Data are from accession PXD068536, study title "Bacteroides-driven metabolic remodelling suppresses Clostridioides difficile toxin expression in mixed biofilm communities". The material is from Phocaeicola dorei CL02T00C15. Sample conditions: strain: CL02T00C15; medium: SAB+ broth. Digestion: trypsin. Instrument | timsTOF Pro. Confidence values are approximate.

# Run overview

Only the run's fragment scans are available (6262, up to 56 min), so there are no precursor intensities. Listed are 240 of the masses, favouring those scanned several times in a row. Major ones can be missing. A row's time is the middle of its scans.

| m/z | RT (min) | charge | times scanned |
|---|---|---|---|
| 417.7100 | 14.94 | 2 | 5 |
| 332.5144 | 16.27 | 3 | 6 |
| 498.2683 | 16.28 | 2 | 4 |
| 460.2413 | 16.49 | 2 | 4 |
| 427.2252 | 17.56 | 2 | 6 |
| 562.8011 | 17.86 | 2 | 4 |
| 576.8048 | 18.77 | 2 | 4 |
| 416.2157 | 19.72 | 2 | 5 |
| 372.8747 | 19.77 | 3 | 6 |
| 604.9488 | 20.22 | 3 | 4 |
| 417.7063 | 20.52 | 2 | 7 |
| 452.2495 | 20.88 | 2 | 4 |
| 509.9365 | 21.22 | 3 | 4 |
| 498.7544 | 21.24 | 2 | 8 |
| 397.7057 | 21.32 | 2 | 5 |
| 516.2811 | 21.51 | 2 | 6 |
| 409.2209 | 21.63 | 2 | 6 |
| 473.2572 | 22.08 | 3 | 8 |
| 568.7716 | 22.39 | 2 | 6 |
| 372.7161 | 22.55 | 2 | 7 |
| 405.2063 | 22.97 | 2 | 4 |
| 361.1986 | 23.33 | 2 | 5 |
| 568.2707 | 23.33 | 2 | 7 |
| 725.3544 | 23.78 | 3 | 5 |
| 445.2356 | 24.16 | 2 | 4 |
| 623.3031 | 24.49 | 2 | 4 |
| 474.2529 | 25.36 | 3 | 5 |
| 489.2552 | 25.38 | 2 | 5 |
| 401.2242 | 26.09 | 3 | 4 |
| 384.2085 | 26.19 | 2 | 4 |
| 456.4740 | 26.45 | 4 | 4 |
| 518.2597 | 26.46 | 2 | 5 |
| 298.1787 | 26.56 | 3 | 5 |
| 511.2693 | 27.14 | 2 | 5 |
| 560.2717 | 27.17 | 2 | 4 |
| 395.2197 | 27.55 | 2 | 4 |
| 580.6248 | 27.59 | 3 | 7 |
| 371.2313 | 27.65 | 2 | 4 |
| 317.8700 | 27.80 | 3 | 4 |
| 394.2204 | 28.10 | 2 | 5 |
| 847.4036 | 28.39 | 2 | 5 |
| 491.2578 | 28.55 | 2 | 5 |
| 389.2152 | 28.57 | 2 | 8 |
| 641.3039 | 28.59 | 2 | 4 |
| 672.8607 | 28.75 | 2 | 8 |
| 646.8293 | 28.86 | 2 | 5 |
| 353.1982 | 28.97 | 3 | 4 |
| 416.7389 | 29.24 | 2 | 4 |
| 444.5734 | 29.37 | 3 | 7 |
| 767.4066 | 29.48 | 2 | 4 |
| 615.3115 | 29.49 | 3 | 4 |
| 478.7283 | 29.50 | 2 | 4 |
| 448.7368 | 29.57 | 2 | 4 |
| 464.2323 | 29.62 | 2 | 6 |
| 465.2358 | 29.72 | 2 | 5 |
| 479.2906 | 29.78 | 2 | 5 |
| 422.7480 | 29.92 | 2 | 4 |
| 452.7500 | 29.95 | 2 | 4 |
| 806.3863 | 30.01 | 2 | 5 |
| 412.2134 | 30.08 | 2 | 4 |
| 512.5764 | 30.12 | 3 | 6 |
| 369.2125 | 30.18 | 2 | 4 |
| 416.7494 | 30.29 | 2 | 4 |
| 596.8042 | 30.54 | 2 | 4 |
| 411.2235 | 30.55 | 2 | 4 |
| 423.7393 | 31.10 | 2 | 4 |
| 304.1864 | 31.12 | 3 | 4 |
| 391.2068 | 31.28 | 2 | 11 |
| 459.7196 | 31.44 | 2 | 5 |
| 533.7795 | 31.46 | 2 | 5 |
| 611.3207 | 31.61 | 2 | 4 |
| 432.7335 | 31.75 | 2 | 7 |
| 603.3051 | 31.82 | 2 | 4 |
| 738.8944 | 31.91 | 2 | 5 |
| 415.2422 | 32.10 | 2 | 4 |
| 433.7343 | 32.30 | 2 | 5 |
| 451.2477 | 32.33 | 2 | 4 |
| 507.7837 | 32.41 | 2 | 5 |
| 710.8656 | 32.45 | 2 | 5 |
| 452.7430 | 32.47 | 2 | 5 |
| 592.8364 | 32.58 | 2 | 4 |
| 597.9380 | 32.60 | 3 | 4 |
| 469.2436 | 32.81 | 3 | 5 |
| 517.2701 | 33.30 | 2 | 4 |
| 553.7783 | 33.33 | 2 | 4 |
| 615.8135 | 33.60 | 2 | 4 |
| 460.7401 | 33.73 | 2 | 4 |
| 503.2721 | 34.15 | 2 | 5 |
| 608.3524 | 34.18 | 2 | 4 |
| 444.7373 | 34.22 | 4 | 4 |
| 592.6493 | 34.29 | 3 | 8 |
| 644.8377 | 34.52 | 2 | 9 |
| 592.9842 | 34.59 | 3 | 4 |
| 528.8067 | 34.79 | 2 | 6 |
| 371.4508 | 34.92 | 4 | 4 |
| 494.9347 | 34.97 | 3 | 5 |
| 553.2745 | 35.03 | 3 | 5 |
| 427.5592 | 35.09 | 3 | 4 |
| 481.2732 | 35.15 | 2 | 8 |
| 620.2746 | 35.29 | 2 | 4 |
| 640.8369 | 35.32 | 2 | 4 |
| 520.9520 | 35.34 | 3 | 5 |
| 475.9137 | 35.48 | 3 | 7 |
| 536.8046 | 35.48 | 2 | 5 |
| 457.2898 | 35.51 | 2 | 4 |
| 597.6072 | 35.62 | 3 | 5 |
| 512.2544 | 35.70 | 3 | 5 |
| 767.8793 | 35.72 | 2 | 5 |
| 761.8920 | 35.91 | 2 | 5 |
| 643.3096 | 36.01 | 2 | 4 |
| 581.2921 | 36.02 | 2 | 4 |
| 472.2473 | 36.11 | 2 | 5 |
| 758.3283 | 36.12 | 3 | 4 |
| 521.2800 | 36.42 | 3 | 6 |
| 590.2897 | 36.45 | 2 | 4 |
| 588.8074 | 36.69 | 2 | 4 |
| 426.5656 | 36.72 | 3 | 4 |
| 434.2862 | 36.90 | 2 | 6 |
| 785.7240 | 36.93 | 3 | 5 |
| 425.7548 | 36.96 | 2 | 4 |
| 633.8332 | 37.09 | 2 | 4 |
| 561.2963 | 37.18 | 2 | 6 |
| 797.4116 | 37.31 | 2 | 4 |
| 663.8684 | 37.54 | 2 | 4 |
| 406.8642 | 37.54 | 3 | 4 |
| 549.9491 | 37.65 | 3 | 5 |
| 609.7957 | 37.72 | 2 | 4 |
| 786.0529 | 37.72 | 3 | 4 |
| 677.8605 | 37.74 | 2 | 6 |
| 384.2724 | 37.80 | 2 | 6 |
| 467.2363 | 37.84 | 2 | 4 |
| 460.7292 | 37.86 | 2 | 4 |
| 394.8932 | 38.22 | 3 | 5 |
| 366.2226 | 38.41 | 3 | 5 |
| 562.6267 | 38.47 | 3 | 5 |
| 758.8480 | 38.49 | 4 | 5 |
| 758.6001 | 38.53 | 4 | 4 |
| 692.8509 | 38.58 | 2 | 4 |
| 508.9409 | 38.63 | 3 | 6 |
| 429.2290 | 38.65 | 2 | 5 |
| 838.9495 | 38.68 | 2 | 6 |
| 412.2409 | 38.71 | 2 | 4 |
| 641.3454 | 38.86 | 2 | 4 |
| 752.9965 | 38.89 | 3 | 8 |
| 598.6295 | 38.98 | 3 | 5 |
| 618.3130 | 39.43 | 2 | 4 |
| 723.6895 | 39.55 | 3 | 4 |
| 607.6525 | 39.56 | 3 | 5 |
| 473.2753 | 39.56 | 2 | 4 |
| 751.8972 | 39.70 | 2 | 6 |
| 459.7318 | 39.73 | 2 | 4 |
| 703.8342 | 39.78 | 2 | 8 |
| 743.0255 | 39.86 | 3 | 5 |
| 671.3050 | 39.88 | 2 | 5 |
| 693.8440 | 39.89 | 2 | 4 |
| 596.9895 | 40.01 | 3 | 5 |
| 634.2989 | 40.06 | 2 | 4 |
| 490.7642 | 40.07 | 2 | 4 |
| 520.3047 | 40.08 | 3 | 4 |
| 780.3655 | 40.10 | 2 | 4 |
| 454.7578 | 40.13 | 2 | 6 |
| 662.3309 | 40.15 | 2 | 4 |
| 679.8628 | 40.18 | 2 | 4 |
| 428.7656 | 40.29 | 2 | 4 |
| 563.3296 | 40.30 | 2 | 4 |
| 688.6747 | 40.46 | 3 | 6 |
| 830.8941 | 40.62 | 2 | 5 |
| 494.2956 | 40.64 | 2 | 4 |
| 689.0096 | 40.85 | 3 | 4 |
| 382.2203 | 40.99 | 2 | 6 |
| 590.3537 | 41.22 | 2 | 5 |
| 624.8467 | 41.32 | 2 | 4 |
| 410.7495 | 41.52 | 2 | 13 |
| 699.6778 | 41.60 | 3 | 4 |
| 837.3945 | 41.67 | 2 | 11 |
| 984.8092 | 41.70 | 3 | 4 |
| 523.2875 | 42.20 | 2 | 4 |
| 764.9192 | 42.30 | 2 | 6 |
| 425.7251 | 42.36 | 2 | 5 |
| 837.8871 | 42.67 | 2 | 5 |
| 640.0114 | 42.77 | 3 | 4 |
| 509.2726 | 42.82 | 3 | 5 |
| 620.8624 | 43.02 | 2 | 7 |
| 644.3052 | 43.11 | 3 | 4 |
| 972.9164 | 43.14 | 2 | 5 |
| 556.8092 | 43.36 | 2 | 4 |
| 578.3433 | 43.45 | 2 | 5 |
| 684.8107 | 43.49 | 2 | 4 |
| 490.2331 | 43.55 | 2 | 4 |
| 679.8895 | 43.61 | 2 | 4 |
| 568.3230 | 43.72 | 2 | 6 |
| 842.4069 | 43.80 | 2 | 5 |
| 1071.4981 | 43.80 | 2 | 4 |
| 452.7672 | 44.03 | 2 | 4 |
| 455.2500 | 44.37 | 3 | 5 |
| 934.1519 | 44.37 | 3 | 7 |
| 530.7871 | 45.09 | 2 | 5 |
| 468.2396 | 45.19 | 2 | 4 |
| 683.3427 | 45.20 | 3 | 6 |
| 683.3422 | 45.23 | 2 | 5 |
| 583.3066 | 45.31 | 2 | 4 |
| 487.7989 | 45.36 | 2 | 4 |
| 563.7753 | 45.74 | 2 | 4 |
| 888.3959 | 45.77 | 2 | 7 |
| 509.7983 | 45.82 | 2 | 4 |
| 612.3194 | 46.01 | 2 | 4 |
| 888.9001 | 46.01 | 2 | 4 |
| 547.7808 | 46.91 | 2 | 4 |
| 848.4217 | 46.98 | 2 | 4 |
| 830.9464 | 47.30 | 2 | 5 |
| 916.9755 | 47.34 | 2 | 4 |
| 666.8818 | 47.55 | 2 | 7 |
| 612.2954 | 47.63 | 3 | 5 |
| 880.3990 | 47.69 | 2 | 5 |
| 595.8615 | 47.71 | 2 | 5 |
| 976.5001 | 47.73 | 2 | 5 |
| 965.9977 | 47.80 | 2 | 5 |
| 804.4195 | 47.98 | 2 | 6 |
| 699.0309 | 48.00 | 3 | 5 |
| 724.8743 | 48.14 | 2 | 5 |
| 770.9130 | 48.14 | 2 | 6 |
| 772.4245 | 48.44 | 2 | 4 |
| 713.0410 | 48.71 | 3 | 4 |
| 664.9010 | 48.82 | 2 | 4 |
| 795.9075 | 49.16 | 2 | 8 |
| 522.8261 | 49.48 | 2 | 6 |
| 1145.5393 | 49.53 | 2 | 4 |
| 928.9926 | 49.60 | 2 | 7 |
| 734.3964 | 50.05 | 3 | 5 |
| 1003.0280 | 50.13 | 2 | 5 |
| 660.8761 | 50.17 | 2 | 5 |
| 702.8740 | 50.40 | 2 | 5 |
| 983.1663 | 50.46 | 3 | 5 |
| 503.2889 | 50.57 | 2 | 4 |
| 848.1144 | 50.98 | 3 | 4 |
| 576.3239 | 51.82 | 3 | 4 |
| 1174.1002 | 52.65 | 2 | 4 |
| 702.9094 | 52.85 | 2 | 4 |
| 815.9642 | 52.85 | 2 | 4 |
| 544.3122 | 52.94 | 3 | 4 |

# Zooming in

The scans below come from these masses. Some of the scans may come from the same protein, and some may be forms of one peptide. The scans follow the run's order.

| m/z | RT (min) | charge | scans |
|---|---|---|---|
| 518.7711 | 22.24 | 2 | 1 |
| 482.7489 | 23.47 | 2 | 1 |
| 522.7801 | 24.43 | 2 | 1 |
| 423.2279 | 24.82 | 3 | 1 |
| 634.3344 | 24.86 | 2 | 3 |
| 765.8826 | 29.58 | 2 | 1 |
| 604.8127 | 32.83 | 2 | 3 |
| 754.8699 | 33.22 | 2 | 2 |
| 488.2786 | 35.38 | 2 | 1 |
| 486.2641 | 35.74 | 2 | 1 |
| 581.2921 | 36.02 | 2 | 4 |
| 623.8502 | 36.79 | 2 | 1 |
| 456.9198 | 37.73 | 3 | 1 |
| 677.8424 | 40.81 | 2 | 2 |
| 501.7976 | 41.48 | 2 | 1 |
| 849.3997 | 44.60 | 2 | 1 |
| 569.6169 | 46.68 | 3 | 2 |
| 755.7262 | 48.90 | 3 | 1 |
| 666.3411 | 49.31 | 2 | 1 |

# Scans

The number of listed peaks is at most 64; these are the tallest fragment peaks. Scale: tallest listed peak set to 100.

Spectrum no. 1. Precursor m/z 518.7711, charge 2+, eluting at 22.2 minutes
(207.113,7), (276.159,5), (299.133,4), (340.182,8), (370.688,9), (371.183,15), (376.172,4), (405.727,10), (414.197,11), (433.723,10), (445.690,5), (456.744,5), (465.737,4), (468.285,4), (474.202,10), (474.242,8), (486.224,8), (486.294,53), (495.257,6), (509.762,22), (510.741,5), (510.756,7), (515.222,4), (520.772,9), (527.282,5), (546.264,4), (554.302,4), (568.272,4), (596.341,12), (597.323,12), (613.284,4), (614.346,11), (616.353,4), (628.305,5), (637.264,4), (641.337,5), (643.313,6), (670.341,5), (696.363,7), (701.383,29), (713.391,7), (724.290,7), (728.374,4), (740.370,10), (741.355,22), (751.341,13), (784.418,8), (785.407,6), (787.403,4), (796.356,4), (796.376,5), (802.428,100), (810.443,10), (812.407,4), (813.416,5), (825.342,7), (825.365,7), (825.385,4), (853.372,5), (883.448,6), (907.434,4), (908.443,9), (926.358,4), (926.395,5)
Possible peptides:
* AYTSQPIEK 0.99
From: Nitroreductase family protein (DWW04_04780, A0A0K2HLE7)
Interpreted peaks: y2 at 276.159; y4 at 486.294; y5 at 614.346; y6 at 701.383; y7 at 802.428; y4-H2O at 468.285; y5-H2O at 596.341; y5-NH3 at 597.323; y7-H2O at 784.418; y7-NH3 at 785.407; y8-H2O(2+) at 474.242; a2 at 207.113; p-H2O(2+) at 509.762; internal-TSQP at 414.197

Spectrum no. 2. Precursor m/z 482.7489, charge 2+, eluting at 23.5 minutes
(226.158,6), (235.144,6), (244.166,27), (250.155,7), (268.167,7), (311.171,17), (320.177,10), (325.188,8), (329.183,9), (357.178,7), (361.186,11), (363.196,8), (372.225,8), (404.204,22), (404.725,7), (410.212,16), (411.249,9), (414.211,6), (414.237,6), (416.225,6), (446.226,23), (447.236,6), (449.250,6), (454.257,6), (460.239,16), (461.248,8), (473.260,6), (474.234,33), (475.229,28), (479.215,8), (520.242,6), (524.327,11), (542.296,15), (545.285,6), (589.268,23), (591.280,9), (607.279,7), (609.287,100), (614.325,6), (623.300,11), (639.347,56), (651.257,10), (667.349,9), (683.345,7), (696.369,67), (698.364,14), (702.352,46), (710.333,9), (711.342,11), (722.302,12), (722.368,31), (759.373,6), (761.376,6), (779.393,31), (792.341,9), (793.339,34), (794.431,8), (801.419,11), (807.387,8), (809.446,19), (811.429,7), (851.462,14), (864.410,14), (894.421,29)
Possible peptides:
* YVINNEGR 0.90
From: Family 10 glycosylhydrolase (KSU80_00630, A0AB35C2Q8)
Interpreted peaks: y3 at 361.186; y4 at 475.229; y5 at 589.268; y6 at 702.352; y7 at 801.419; a2 at 235.144; p-NH3(2+) at 474.234

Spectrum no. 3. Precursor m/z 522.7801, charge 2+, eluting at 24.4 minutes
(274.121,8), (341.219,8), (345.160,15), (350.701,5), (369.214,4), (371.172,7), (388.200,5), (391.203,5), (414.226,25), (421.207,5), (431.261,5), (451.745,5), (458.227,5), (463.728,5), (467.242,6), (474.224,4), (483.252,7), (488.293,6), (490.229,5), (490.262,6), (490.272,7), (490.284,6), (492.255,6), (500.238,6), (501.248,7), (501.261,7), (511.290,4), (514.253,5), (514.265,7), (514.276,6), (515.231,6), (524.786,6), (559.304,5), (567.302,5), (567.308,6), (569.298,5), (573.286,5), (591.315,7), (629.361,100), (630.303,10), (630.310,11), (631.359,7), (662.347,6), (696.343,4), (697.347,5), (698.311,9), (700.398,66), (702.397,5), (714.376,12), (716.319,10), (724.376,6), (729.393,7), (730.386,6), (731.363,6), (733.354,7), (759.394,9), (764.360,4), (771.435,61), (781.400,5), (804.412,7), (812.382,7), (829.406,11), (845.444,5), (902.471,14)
Possible peptides:
* AAMAAPTAVNK 0.99
From: Nitroreductase family protein (DWW04_04780, A0A0K2HLE7)
Interpreted peaks: y4 at 431.261; y6 at 629.361; y7 at 700.398; y7(2+) at 350.701; y8 at 771.435; y9 at 902.471; y9(2+) at 451.745; b3 at 274.121; b4 at 345.160; p-NH3(2+) at 514.265; internal-PTAV at 369.214; internal-MAAP at 371.172; internal-PTAVN at 483.252

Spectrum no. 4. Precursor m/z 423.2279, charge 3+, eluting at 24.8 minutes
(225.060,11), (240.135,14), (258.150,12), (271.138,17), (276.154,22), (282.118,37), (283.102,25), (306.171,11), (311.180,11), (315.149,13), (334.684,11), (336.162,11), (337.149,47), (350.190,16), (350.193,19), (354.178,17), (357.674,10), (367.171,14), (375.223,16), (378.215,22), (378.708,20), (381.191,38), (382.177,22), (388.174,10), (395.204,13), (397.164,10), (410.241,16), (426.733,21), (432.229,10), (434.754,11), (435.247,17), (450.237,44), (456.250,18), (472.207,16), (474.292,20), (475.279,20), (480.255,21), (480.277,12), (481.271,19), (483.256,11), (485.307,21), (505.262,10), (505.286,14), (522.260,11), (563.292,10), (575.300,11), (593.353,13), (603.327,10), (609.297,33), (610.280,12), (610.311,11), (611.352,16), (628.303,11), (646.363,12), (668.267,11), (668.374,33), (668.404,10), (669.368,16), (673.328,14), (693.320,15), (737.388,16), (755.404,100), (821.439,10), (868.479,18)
Possible peptides:
* EGNVISGHVVEK 0.99
From: TonB-dependent receptor (QNN11_10990, A0AA95HY19)
Interpreted peaks: y2 at 276.154; y3 at 375.223; y4 at 474.292; y5 at 611.352; y6 at 668.374; y6(2+) at 334.684; y7 at 755.404; y8 at 868.479; y8(2+) at 434.754; y7-H2O at 737.388; y9-H2O(2+) at 475.279; b3-H2O at 283.102; b4-H2O at 382.177; internal-GNV at 271.138; internal-SGH at 282.118; internal-SGHV at 381.191; internal-ISGH at 395.204

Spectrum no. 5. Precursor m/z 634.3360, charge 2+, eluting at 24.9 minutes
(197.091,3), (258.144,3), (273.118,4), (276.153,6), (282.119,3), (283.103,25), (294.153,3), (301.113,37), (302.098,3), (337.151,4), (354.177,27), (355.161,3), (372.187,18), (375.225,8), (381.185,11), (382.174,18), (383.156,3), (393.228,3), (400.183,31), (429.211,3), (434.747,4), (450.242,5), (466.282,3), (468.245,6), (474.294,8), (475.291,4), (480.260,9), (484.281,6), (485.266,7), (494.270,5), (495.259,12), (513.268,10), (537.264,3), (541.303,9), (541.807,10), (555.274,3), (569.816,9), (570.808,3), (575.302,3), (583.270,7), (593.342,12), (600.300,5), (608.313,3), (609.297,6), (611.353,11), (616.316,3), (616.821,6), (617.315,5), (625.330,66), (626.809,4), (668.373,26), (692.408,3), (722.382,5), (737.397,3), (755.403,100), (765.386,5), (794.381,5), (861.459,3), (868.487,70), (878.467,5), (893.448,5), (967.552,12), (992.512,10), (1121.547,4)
The same neutral mass as scan 4, in a different charge state and at about the same time. The peaks in common include that scan's y2, y3, y4, y5, y6, y7, y8 and y8(2+).
Possible peptides:
* EGNVISGHVVEK 0.99
From: TonB-dependent receptor (QNN11_10990, A0AA95HY19)
Interpreted peaks: y2 at 276.153; y3 at 375.225; y4 at 474.294; y5 at 611.353; y6 at 668.373; y7 at 755.403; y8 at 868.487; y8(2+) at 434.747; y9 at 967.552; y9(2+) at 484.281; y10(2+) at 541.303; y11(2+) at 569.816; b3 at 301.113; b4 at 400.183; b5 at 513.268; b6 at 600.300; b8 at 794.381; b9 at 893.448; b10 at 992.512; b11 at 1121.547; y2-H2O at 258.144; y5-H2O at 593.342; y7-H2O at 737.397; b3-H2O at 283.103; b4-H2O at 382.174; b4-NH3 at 383.156; b5-H2O at 495.259; b6-NH3 at 583.270; a3 at 273.118; a4 at 372.187; p-H2O(2+) at 625.330; internal-SGH at 282.119; internal-GHV at 294.153; internal-SGHV at 381.185; y10(2+) 13C at 541.807

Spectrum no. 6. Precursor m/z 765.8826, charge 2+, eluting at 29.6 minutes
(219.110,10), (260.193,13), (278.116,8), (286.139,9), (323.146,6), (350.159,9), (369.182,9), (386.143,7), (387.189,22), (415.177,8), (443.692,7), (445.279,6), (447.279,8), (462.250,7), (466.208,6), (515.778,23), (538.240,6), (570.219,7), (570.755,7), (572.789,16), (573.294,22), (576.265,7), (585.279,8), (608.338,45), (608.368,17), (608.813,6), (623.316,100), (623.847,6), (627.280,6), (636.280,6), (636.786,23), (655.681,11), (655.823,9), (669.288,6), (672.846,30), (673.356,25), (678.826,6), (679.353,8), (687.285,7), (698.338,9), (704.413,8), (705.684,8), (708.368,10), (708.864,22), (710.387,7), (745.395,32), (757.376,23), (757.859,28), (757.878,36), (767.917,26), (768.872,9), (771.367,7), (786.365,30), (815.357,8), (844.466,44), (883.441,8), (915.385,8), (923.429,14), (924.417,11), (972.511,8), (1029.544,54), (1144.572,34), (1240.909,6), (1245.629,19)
Possible peptides:
* DAVTDGQVHYNAIK 0.99
From: Methylcobamide--CoM methyltransferase (DWW04_14605, A0A412Z2Z4)
Interpreted peaks: y2 at 260.193; y4 at 445.279; y5 at 608.338; y6 at 745.395; y7 at 844.466; y8 at 972.511; y9 at 1029.544; y10 at 1144.572; y10(2+) at 572.789; y11 at 1245.629; y11(2+) at 623.316; y12(2+) at 672.846; y13(2+) at 708.368; b3 at 286.139; b4 at 387.189; b7 at 687.285; b8 at 786.365; b9 at 923.429; b12(2+) at 636.280; b4-H2O at 369.182; b7-H2O at 669.288; b12-H2O(2+) at 627.280; p-NH3(2+) at 757.376; y10(2+) 13C at 573.294; p-NH3(2+) 13C at 757.878

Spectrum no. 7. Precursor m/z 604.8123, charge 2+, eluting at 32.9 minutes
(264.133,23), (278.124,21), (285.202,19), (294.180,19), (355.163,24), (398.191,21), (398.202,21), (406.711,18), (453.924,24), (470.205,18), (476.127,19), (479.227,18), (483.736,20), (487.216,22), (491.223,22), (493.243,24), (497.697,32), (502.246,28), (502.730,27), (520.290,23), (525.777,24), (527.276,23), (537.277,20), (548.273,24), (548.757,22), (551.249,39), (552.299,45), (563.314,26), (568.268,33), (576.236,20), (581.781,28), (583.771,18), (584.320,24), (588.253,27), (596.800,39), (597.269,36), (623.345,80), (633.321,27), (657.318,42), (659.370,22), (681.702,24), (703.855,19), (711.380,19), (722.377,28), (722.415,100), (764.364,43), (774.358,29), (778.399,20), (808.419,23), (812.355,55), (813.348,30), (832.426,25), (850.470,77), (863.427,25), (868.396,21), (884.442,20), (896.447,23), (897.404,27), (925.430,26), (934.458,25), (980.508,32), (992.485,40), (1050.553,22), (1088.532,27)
Possible peptides:
* SAAEQVAYLEK 0.99
From: Enolase (eno, A0A5C6KHF9)
Interpreted peaks: y4 at 552.299; y5 at 623.345; y6 at 722.415; y7 at 850.470; y9 at 1050.553; y9(2+) at 525.777; b5 at 487.216; b7 at 657.318; b6-H2O at 568.268

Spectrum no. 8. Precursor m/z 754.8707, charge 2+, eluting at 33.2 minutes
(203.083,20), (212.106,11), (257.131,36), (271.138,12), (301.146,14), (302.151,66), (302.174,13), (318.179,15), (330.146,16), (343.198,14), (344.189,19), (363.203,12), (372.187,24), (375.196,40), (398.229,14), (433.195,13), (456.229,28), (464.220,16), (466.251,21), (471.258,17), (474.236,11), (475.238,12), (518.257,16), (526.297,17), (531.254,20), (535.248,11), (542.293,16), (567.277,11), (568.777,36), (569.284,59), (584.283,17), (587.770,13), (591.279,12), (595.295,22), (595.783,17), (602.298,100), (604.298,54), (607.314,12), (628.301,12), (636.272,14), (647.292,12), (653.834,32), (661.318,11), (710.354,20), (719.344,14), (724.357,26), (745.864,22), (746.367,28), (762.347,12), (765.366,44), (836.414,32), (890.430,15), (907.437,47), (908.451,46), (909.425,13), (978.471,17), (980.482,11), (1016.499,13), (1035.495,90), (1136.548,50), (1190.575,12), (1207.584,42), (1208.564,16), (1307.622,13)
Possible peptides:
* AMVATGAAAYHFGNK 0.99
From: Methylcobamide--CoM methyltransferase (DWW04_14605, A0A412Z2Z4)
Interpreted peaks: y3 at 318.179; y6 at 765.366; y7 at 836.414; y9 at 978.471; y10 at 1035.495; y10(2+) at 518.257; y11 at 1136.548; y11(2+) at 568.777; y12 at 1207.584; y12(2+) at 604.298; y13(2+) at 653.834; y14(2+) at 719.344; b2 at 203.083; b3 at 302.151; b5 at 474.236; b6 at 531.254; b7 at 602.298; b10 at 907.437; y3-NH3 at 301.146; y8-NH3 at 890.430; y12-NH3 at 1190.575; y12-H2O(2+) at 595.295; y12-NH3(2+) at 595.783; y14-H2O(2+) at 710.354; b5-H2O at 456.229; b7-H2O at 584.283; p-H2O(2+) at 745.864; p-NH3(2+) at 746.367; internal-GAAA at 271.138

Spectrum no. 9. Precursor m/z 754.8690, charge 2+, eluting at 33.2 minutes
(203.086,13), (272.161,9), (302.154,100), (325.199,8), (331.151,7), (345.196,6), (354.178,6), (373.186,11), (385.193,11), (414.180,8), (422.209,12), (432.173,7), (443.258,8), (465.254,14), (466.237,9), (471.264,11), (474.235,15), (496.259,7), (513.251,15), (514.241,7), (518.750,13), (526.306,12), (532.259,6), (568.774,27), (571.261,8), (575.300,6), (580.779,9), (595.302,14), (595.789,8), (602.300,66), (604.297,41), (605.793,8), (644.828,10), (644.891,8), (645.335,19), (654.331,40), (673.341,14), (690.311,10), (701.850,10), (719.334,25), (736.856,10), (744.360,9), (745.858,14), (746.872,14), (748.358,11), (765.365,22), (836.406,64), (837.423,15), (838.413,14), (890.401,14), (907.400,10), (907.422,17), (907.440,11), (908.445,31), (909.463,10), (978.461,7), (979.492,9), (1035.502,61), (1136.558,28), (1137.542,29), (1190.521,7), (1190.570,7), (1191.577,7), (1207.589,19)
Same precursor as scan 8 and at about the same time. Recurring here: scan 8's y6, y7, y9, y10, y11, y11(2+), y12 and y12(2+).
Possible peptides:
* AMVATGAAAYHFGNK 0.99
From: Methylcobamide--CoM methyltransferase (DWW04_14605, A0A412Z2Z4)
Interpreted peaks: y4 at 465.254; y6 at 765.365; y7 at 836.406; y9 at 978.461; y10 at 1035.502; y11 at 1136.558; y11(2+) at 568.774; y12 at 1207.589; y12(2+) at 604.297; b2 at 203.086; b3 at 302.154; b4 at 373.186; b5 at 474.235; b7 at 602.300; b8 at 673.341; b9 at 744.360; b10 at 907.440; b12 at 1191.577; y8-NH3 at 890.401; y12-NH3 at 1190.570; y12-H2O(2+) at 595.302; y12-NH3(2+) at 595.789; y13-H2O(2+) at 644.828; b6-H2O at 513.251; a4 at 345.196; p-H2O(2+) at 745.858; internal-VAT at 272.161

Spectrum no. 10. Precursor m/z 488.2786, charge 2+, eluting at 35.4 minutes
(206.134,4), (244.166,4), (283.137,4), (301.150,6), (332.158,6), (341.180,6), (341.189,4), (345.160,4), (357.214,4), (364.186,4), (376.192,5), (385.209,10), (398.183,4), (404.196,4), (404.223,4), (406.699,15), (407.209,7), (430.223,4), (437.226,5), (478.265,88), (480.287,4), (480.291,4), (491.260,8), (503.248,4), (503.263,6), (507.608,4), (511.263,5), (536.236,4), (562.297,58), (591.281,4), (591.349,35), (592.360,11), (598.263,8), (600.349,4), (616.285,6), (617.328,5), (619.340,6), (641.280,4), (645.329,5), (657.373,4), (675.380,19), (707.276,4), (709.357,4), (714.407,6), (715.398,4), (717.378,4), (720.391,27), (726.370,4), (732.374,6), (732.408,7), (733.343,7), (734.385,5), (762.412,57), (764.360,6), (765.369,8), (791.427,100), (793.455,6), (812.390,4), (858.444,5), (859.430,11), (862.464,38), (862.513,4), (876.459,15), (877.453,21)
Possible peptides:
* LAAELPYAK 0.99
From: Nitroreductase family protein (DWW04_04780, A0A0K2HLE7)
Interpreted peaks: y4 at 478.265; y5 at 591.349; y6 at 720.391; y7 at 791.427; y8 at 862.464; b4 at 385.209; y3-NH3 at 364.186; a4 at 357.214; internal-PYA at 332.158; internal-ELPY at 503.248

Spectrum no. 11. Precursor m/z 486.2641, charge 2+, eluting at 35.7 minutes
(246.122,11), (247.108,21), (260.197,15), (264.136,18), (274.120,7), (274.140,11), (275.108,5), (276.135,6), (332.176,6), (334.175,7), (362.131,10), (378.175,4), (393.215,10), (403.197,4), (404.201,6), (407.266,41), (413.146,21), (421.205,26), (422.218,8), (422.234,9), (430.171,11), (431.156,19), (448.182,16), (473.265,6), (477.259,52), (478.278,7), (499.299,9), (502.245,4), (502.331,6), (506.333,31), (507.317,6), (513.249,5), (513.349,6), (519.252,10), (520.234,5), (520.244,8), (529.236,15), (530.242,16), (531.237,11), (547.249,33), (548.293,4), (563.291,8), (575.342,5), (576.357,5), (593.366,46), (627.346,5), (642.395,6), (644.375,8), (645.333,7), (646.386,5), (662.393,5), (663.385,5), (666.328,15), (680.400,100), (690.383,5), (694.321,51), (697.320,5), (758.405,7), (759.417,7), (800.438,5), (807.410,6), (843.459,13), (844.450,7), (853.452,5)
Possible peptides:
* QYSSVFIK 0.99
From: Methylcobamide--CoM methyltransferase (DWW04_14605, A0A412Z2Z4)
Interpreted peaks: y2 at 260.197; y3 at 407.266; y4 at 506.333; y5 at 593.366; y6 at 680.400; y7 at 843.459; y7(2+) at 422.234; y6-H2O at 662.393; b2-H2O at 274.120; b3-NH3 at 362.131; b4-H2O at 448.182; b5-H2O at 547.249; b6-H2O at 694.321; b7-H2O at 807.410; a2 at 264.136; p-H2O(2+) at 477.259; internal-SSV at 274.140; internal-SVF at 334.175; internal-SSVF at 421.205

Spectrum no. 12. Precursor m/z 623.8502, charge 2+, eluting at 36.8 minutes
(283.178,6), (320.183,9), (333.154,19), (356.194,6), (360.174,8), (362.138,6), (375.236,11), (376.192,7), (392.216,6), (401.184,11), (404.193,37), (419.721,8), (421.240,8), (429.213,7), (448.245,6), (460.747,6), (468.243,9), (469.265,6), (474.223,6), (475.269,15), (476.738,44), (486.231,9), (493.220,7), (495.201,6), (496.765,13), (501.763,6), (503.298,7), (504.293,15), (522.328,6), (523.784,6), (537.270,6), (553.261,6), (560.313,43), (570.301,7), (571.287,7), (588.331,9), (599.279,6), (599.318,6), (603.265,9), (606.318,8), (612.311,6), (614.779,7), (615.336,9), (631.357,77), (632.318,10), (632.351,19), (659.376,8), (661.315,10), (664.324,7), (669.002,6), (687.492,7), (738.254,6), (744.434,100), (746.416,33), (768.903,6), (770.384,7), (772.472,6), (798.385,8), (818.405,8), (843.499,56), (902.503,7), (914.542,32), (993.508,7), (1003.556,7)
Possible peptides:
* FGQAVLAGQSIR 0.99
From: MaoC family dehydratase (FSA04_20985, A0A5C6JZD4)
Interpreted peaks: y3 at 375.236; y4 at 503.298; y5 at 560.313; y6 at 631.357; y7 at 744.434; y8 at 843.499; y9 at 914.542; b3 at 333.154; b4 at 404.193; b5-NH3 at 486.231; b6-NH3 at 599.318; p-NH3(2+) at 615.336; internal-GQAV at 356.194

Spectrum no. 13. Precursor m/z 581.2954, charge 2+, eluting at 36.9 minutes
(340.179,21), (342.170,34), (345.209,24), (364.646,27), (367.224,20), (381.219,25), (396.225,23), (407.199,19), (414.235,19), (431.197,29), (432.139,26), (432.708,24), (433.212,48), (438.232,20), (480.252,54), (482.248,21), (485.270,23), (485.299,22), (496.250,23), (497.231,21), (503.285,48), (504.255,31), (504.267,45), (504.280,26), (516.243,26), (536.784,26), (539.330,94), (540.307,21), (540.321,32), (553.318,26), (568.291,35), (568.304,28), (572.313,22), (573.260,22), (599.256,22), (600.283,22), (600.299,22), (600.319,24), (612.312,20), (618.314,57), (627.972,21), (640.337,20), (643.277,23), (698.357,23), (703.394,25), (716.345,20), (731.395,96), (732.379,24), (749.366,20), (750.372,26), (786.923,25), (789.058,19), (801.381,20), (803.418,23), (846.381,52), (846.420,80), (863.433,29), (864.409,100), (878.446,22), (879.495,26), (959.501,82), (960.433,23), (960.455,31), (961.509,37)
Possible peptides:
* AMLDLDGTPTK 0.99
From: Enolase (eno, A0A5C6KHF9)
Interpreted peaks: y3 at 345.209; y5 at 503.285; y6 at 618.314; y7 at 731.395; y8 at 846.420; y9 at 959.501; y9(2+) at 480.252; b4 at 431.197; y5-H2O at 485.270; y6-H2O at 600.299

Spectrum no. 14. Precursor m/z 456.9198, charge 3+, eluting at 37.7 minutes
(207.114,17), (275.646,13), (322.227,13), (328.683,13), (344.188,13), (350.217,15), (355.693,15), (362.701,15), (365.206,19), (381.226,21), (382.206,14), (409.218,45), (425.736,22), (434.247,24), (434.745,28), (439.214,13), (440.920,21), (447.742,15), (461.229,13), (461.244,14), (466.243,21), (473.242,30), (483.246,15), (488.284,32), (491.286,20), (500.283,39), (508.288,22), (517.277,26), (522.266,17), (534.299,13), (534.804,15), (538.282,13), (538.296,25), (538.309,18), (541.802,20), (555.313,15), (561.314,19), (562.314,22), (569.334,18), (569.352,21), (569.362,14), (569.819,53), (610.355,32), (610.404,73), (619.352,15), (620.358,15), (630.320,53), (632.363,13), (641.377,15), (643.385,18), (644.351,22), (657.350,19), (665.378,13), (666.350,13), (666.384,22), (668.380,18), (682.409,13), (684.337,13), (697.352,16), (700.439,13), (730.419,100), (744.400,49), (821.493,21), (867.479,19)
Possible peptides:
* MVASLHSLQNLR 0.99
From: MaoC family dehydratase (FSA04_20985, A0A5C6JZD4)
Interpreted peaks: y5 at 643.385; y6 at 730.419; y7 at 867.479; y7(2+) at 434.247; y9(2+) at 534.299; y10(2+) at 569.819; y11(2+) at 619.352; y11-H2O(2+) at 610.355; internal-ASLH at 409.218; internal-HSLQ at 466.243; y9(2+) 13C at 534.804

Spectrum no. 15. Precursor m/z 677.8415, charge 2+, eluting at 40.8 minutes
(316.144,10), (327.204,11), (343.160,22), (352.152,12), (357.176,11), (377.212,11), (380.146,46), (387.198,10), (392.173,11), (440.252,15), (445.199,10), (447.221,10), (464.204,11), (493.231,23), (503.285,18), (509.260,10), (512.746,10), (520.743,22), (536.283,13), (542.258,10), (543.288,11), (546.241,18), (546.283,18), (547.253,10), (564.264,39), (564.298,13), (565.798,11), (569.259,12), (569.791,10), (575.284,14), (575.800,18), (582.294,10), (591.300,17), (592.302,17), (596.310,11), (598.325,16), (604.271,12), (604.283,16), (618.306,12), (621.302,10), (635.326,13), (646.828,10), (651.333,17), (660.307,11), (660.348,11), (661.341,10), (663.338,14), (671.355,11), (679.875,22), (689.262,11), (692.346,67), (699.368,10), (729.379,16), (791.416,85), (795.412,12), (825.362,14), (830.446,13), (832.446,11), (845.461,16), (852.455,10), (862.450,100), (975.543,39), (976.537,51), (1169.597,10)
Possible peptides:
* TDYLAVTSEDLK 0.90
From: PL29 family lyase N-terminal domain-containing protein (F2Y51_09990, A0A413GMM1)
Interpreted peaks: y5 at 591.300; y6 at 692.346; y7 at 791.416; y8 at 862.450; y9 at 975.543; b3 at 380.146; b4 at 493.231; b5 at 564.264; b6 at 663.338; y11-H2O(2+) at 618.306; a3 at 352.152

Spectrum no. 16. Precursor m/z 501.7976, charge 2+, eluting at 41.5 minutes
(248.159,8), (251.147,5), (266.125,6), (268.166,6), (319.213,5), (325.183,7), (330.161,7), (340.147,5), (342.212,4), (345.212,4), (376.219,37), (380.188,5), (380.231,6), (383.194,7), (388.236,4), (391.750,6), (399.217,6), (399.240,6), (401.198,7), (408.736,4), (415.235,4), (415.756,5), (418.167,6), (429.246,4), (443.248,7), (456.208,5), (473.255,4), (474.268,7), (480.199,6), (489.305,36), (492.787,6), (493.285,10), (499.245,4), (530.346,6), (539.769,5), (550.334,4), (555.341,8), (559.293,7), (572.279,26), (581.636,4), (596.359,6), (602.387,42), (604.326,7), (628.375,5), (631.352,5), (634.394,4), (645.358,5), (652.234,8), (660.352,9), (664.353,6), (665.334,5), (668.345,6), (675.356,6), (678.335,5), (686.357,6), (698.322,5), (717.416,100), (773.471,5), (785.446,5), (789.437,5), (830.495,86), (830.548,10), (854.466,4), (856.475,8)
Possible peptides:
* ATLDLLGATK 0.99
From: Methylcobamide--CoM methyltransferase (DWW04_14605, A0A412Z2Z4)
Interpreted peaks: y2 at 248.159; y4 at 376.219; y5 at 489.305; y6 at 602.387; y7 at 717.416; y8 at 830.495; y8(2+) at 415.756; b4 at 401.198; b9 at 856.475; b3-H2O at 268.166; b4-H2O at 383.194; p-H2O(2+) at 492.787; p-NH3(2+) at 493.285; internal-TLDL at 443.248

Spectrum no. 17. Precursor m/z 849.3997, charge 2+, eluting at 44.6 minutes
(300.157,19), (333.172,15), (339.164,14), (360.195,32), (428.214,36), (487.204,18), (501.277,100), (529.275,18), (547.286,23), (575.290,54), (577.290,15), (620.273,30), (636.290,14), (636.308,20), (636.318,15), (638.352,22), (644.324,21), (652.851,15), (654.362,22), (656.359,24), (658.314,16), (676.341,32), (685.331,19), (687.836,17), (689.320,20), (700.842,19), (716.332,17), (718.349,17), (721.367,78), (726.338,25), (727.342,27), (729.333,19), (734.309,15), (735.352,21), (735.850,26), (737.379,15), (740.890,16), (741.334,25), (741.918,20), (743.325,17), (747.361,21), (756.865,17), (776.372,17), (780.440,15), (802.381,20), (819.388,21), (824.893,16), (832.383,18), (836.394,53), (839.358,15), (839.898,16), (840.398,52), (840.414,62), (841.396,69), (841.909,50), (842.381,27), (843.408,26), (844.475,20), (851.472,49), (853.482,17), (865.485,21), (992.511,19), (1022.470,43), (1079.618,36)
Possible peptides:
* IDAQFTWN[+0.9840]GYPAGTR 0.99
From: SusD/RagB family nutrient-binding outer membrane lipoprotein (CE91St7_06580, A0A076IYF5)
Interpreted peaks: y5 at 501.277; y7 at 721.367; y8 at 836.394; y9 at 1022.470; y13(2+) at 735.352; b3 at 300.157; b4 at 428.214; b5 at 575.290; b6 at 676.341; y13-H2O(2+) at 726.338; b6-H2O at 658.314; p-H2O(2+) at 840.398; y13(2+) 13C at 735.850

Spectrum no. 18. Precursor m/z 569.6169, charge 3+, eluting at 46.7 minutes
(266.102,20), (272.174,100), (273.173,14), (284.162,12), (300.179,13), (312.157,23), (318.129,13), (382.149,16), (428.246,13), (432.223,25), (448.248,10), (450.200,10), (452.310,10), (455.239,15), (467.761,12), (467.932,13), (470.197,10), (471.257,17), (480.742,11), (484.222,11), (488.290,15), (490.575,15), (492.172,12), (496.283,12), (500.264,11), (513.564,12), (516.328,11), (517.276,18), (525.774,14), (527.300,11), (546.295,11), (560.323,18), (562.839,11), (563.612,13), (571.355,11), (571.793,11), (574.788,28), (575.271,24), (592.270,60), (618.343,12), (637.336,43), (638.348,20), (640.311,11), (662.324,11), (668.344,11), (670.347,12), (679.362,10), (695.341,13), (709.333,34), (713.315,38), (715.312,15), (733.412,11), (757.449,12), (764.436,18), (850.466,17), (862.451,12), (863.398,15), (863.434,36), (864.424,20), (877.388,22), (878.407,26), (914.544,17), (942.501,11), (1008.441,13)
Possible peptides:
* QLWMDGIPEHLDPR 0.90
From: SusD/RagB family nutrient-binding outer membrane lipoprotein (CE91St7_06580, A0A076IYF5)
Interpreted peaks: y2 at 272.174; y5 at 637.336; y7 at 863.434; y7(2+) at 432.223; y9(2+) at 517.276; y10(2+) at 574.788; y11(2+) at 640.311; b6-H2O at 713.315; b12-H2O(2+) at 709.333; p-H2O(3+) at 563.612; internal-PEHLD at 592.270

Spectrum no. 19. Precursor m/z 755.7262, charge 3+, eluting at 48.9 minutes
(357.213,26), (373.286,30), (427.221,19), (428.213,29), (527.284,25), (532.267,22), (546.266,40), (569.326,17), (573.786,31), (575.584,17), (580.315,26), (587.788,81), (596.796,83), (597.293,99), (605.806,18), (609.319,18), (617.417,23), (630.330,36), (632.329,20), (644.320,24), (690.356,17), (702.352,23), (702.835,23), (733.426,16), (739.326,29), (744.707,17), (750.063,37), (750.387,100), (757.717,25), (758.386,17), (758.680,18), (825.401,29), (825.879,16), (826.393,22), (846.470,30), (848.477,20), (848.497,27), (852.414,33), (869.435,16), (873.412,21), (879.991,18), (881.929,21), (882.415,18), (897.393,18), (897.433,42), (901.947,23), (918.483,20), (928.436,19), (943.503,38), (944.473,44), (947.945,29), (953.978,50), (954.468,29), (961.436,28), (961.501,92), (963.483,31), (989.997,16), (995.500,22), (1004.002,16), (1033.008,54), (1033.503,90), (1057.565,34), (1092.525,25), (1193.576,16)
Possible peptides: no reliable match

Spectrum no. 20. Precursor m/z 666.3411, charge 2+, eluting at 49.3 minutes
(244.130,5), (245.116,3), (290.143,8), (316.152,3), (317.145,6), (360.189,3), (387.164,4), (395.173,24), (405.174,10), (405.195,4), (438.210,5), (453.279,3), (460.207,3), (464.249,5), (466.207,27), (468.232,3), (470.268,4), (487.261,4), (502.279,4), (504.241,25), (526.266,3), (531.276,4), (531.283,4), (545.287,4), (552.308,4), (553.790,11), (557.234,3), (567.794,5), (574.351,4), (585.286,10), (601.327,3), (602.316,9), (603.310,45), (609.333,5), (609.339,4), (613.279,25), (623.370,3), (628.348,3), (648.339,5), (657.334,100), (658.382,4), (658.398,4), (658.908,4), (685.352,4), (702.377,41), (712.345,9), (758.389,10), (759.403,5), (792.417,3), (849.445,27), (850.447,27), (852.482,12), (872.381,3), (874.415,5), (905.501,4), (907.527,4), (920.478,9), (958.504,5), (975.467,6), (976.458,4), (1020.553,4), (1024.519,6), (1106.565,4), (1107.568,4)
Possible peptides:
* QPWAFVVVDDR 0.99
From: Nitroreductase family protein (DWW04_04780, A0A0K2HLE7)
Interpreted peaks: y2 at 290.143; y3 at 405.174; y4 at 504.241; y5 at 603.310; y6 at 702.377; y7 at 849.445; y8 at 920.478; y9 at 1106.565; y9(2+) at 553.790; y10(2+) at 602.316; y3-H2O at 387.164; y6-NH3 at 685.352; b3-NH3 at 395.173; b4-NH3 at 466.207; b5-NH3 at 613.279; b6-NH3 at 712.345; b9-H2O at 1024.519; p-H2O(2+) at 657.334; internal-WAF at 405.195; y7 13C at 850.447; y9 13C at 1107.568

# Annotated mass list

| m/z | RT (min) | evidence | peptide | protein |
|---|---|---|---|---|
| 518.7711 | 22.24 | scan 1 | AYTSQPIEK | Nitroreductase family protein (A0A0K2HLE7) |
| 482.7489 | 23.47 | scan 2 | YVINNEGR | Family 10 glycosylhydrolase (A0AB35C2Q8) |
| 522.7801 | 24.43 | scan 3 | AAMAAPTAVNK | Nitroreductase family protein (A0A0K2HLE7) |
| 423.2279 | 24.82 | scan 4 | EGNVISGHVVEK | TonB-dependent receptor (A0AA95HY19) |
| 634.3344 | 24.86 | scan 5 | EGNVISGHVVEK | TonB-dependent receptor (A0AA95HY19) |
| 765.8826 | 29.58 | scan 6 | DAVTDGQVHYNAIK | Methylcobamide--CoM methyltransferase (A0A412Z2Z4) |
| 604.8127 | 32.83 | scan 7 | SAAEQVAYLEK | eno |
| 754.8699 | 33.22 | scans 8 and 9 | AMVATGAAAYHFGNK | Methylcobamide--CoM methyltransferase (A0A412Z2Z4) |
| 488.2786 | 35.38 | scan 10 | LAAELPYAK | Nitroreductase family protein (A0A0K2HLE7) |
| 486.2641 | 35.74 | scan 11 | QYSSVFIK | Methylcobamide--CoM methyltransferase (A0A412Z2Z4) |
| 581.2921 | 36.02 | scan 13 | AMLDLDGTPTK | eno |
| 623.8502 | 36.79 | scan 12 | FGQAVLAGQSIR | MaoC family dehydratase (A0A5C6JZD4) |
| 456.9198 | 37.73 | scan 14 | MVASLHSLQNLR | MaoC family dehydratase (A0A5C6JZD4) |
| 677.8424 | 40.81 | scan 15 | TDYLAVTSEDLK | PL29 family lyase N-terminal domain-containing protein (A0A413GMM1) |
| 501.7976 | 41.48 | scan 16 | ATLDLLGATK | Methylcobamide--CoM methyltransferase (A0A412Z2Z4) |
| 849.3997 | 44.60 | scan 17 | IDAQFTWN[+0.9840]GYPAGTR | SusD/RagB family nutrient-binding outer membrane lipoprotein (A0A076IYF5) |
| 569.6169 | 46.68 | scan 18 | QLWMDGIPEHLDPR | SusD/RagB family nutrient-binding outer membrane lipoprotein (A0A076IYF5) |
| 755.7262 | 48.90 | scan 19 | unknown | - |
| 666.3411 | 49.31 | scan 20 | QPWAFVVVDDR | Nitroreductase family protein (A0A0K2HLE7) |

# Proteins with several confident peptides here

- Scans 1, 3, 10 and 20: 4 peptides of Nitroreductase family protein (DWW04_04780, A0A0K2HLE7). These scans cover residues 52-60, 69-90 and 96-104 of its 209 residues.
- Scans 6, 8, 9, 11 and 16: 4 peptides of Methylcobamide--CoM methyltransferase (DWW04_14605, A0A412Z2Z4). These scans cover residues 39-52, 207-214, 241-255 and 292-301 of its 336 residues.
- Scans 7 and 13: 2 peptides of Enolase (eno, A0A5C6KHF9). These scans cover residues 92-102 and 267-277 of its 431 residues.
- Scans 12 and 14: 2 peptides of MaoC family dehydratase (FSA04_20985, A0A5C6JZD4). These scans cover residues 99-122 of its 154 residues.
- Scans 17 and 18: 2 peptides of SusD/RagB family nutrient-binding outer membrane lipoprotein (CE91St7_06580, A0A076IYF5). These scans cover residues 330-343 and 388-402 of its 651 residues.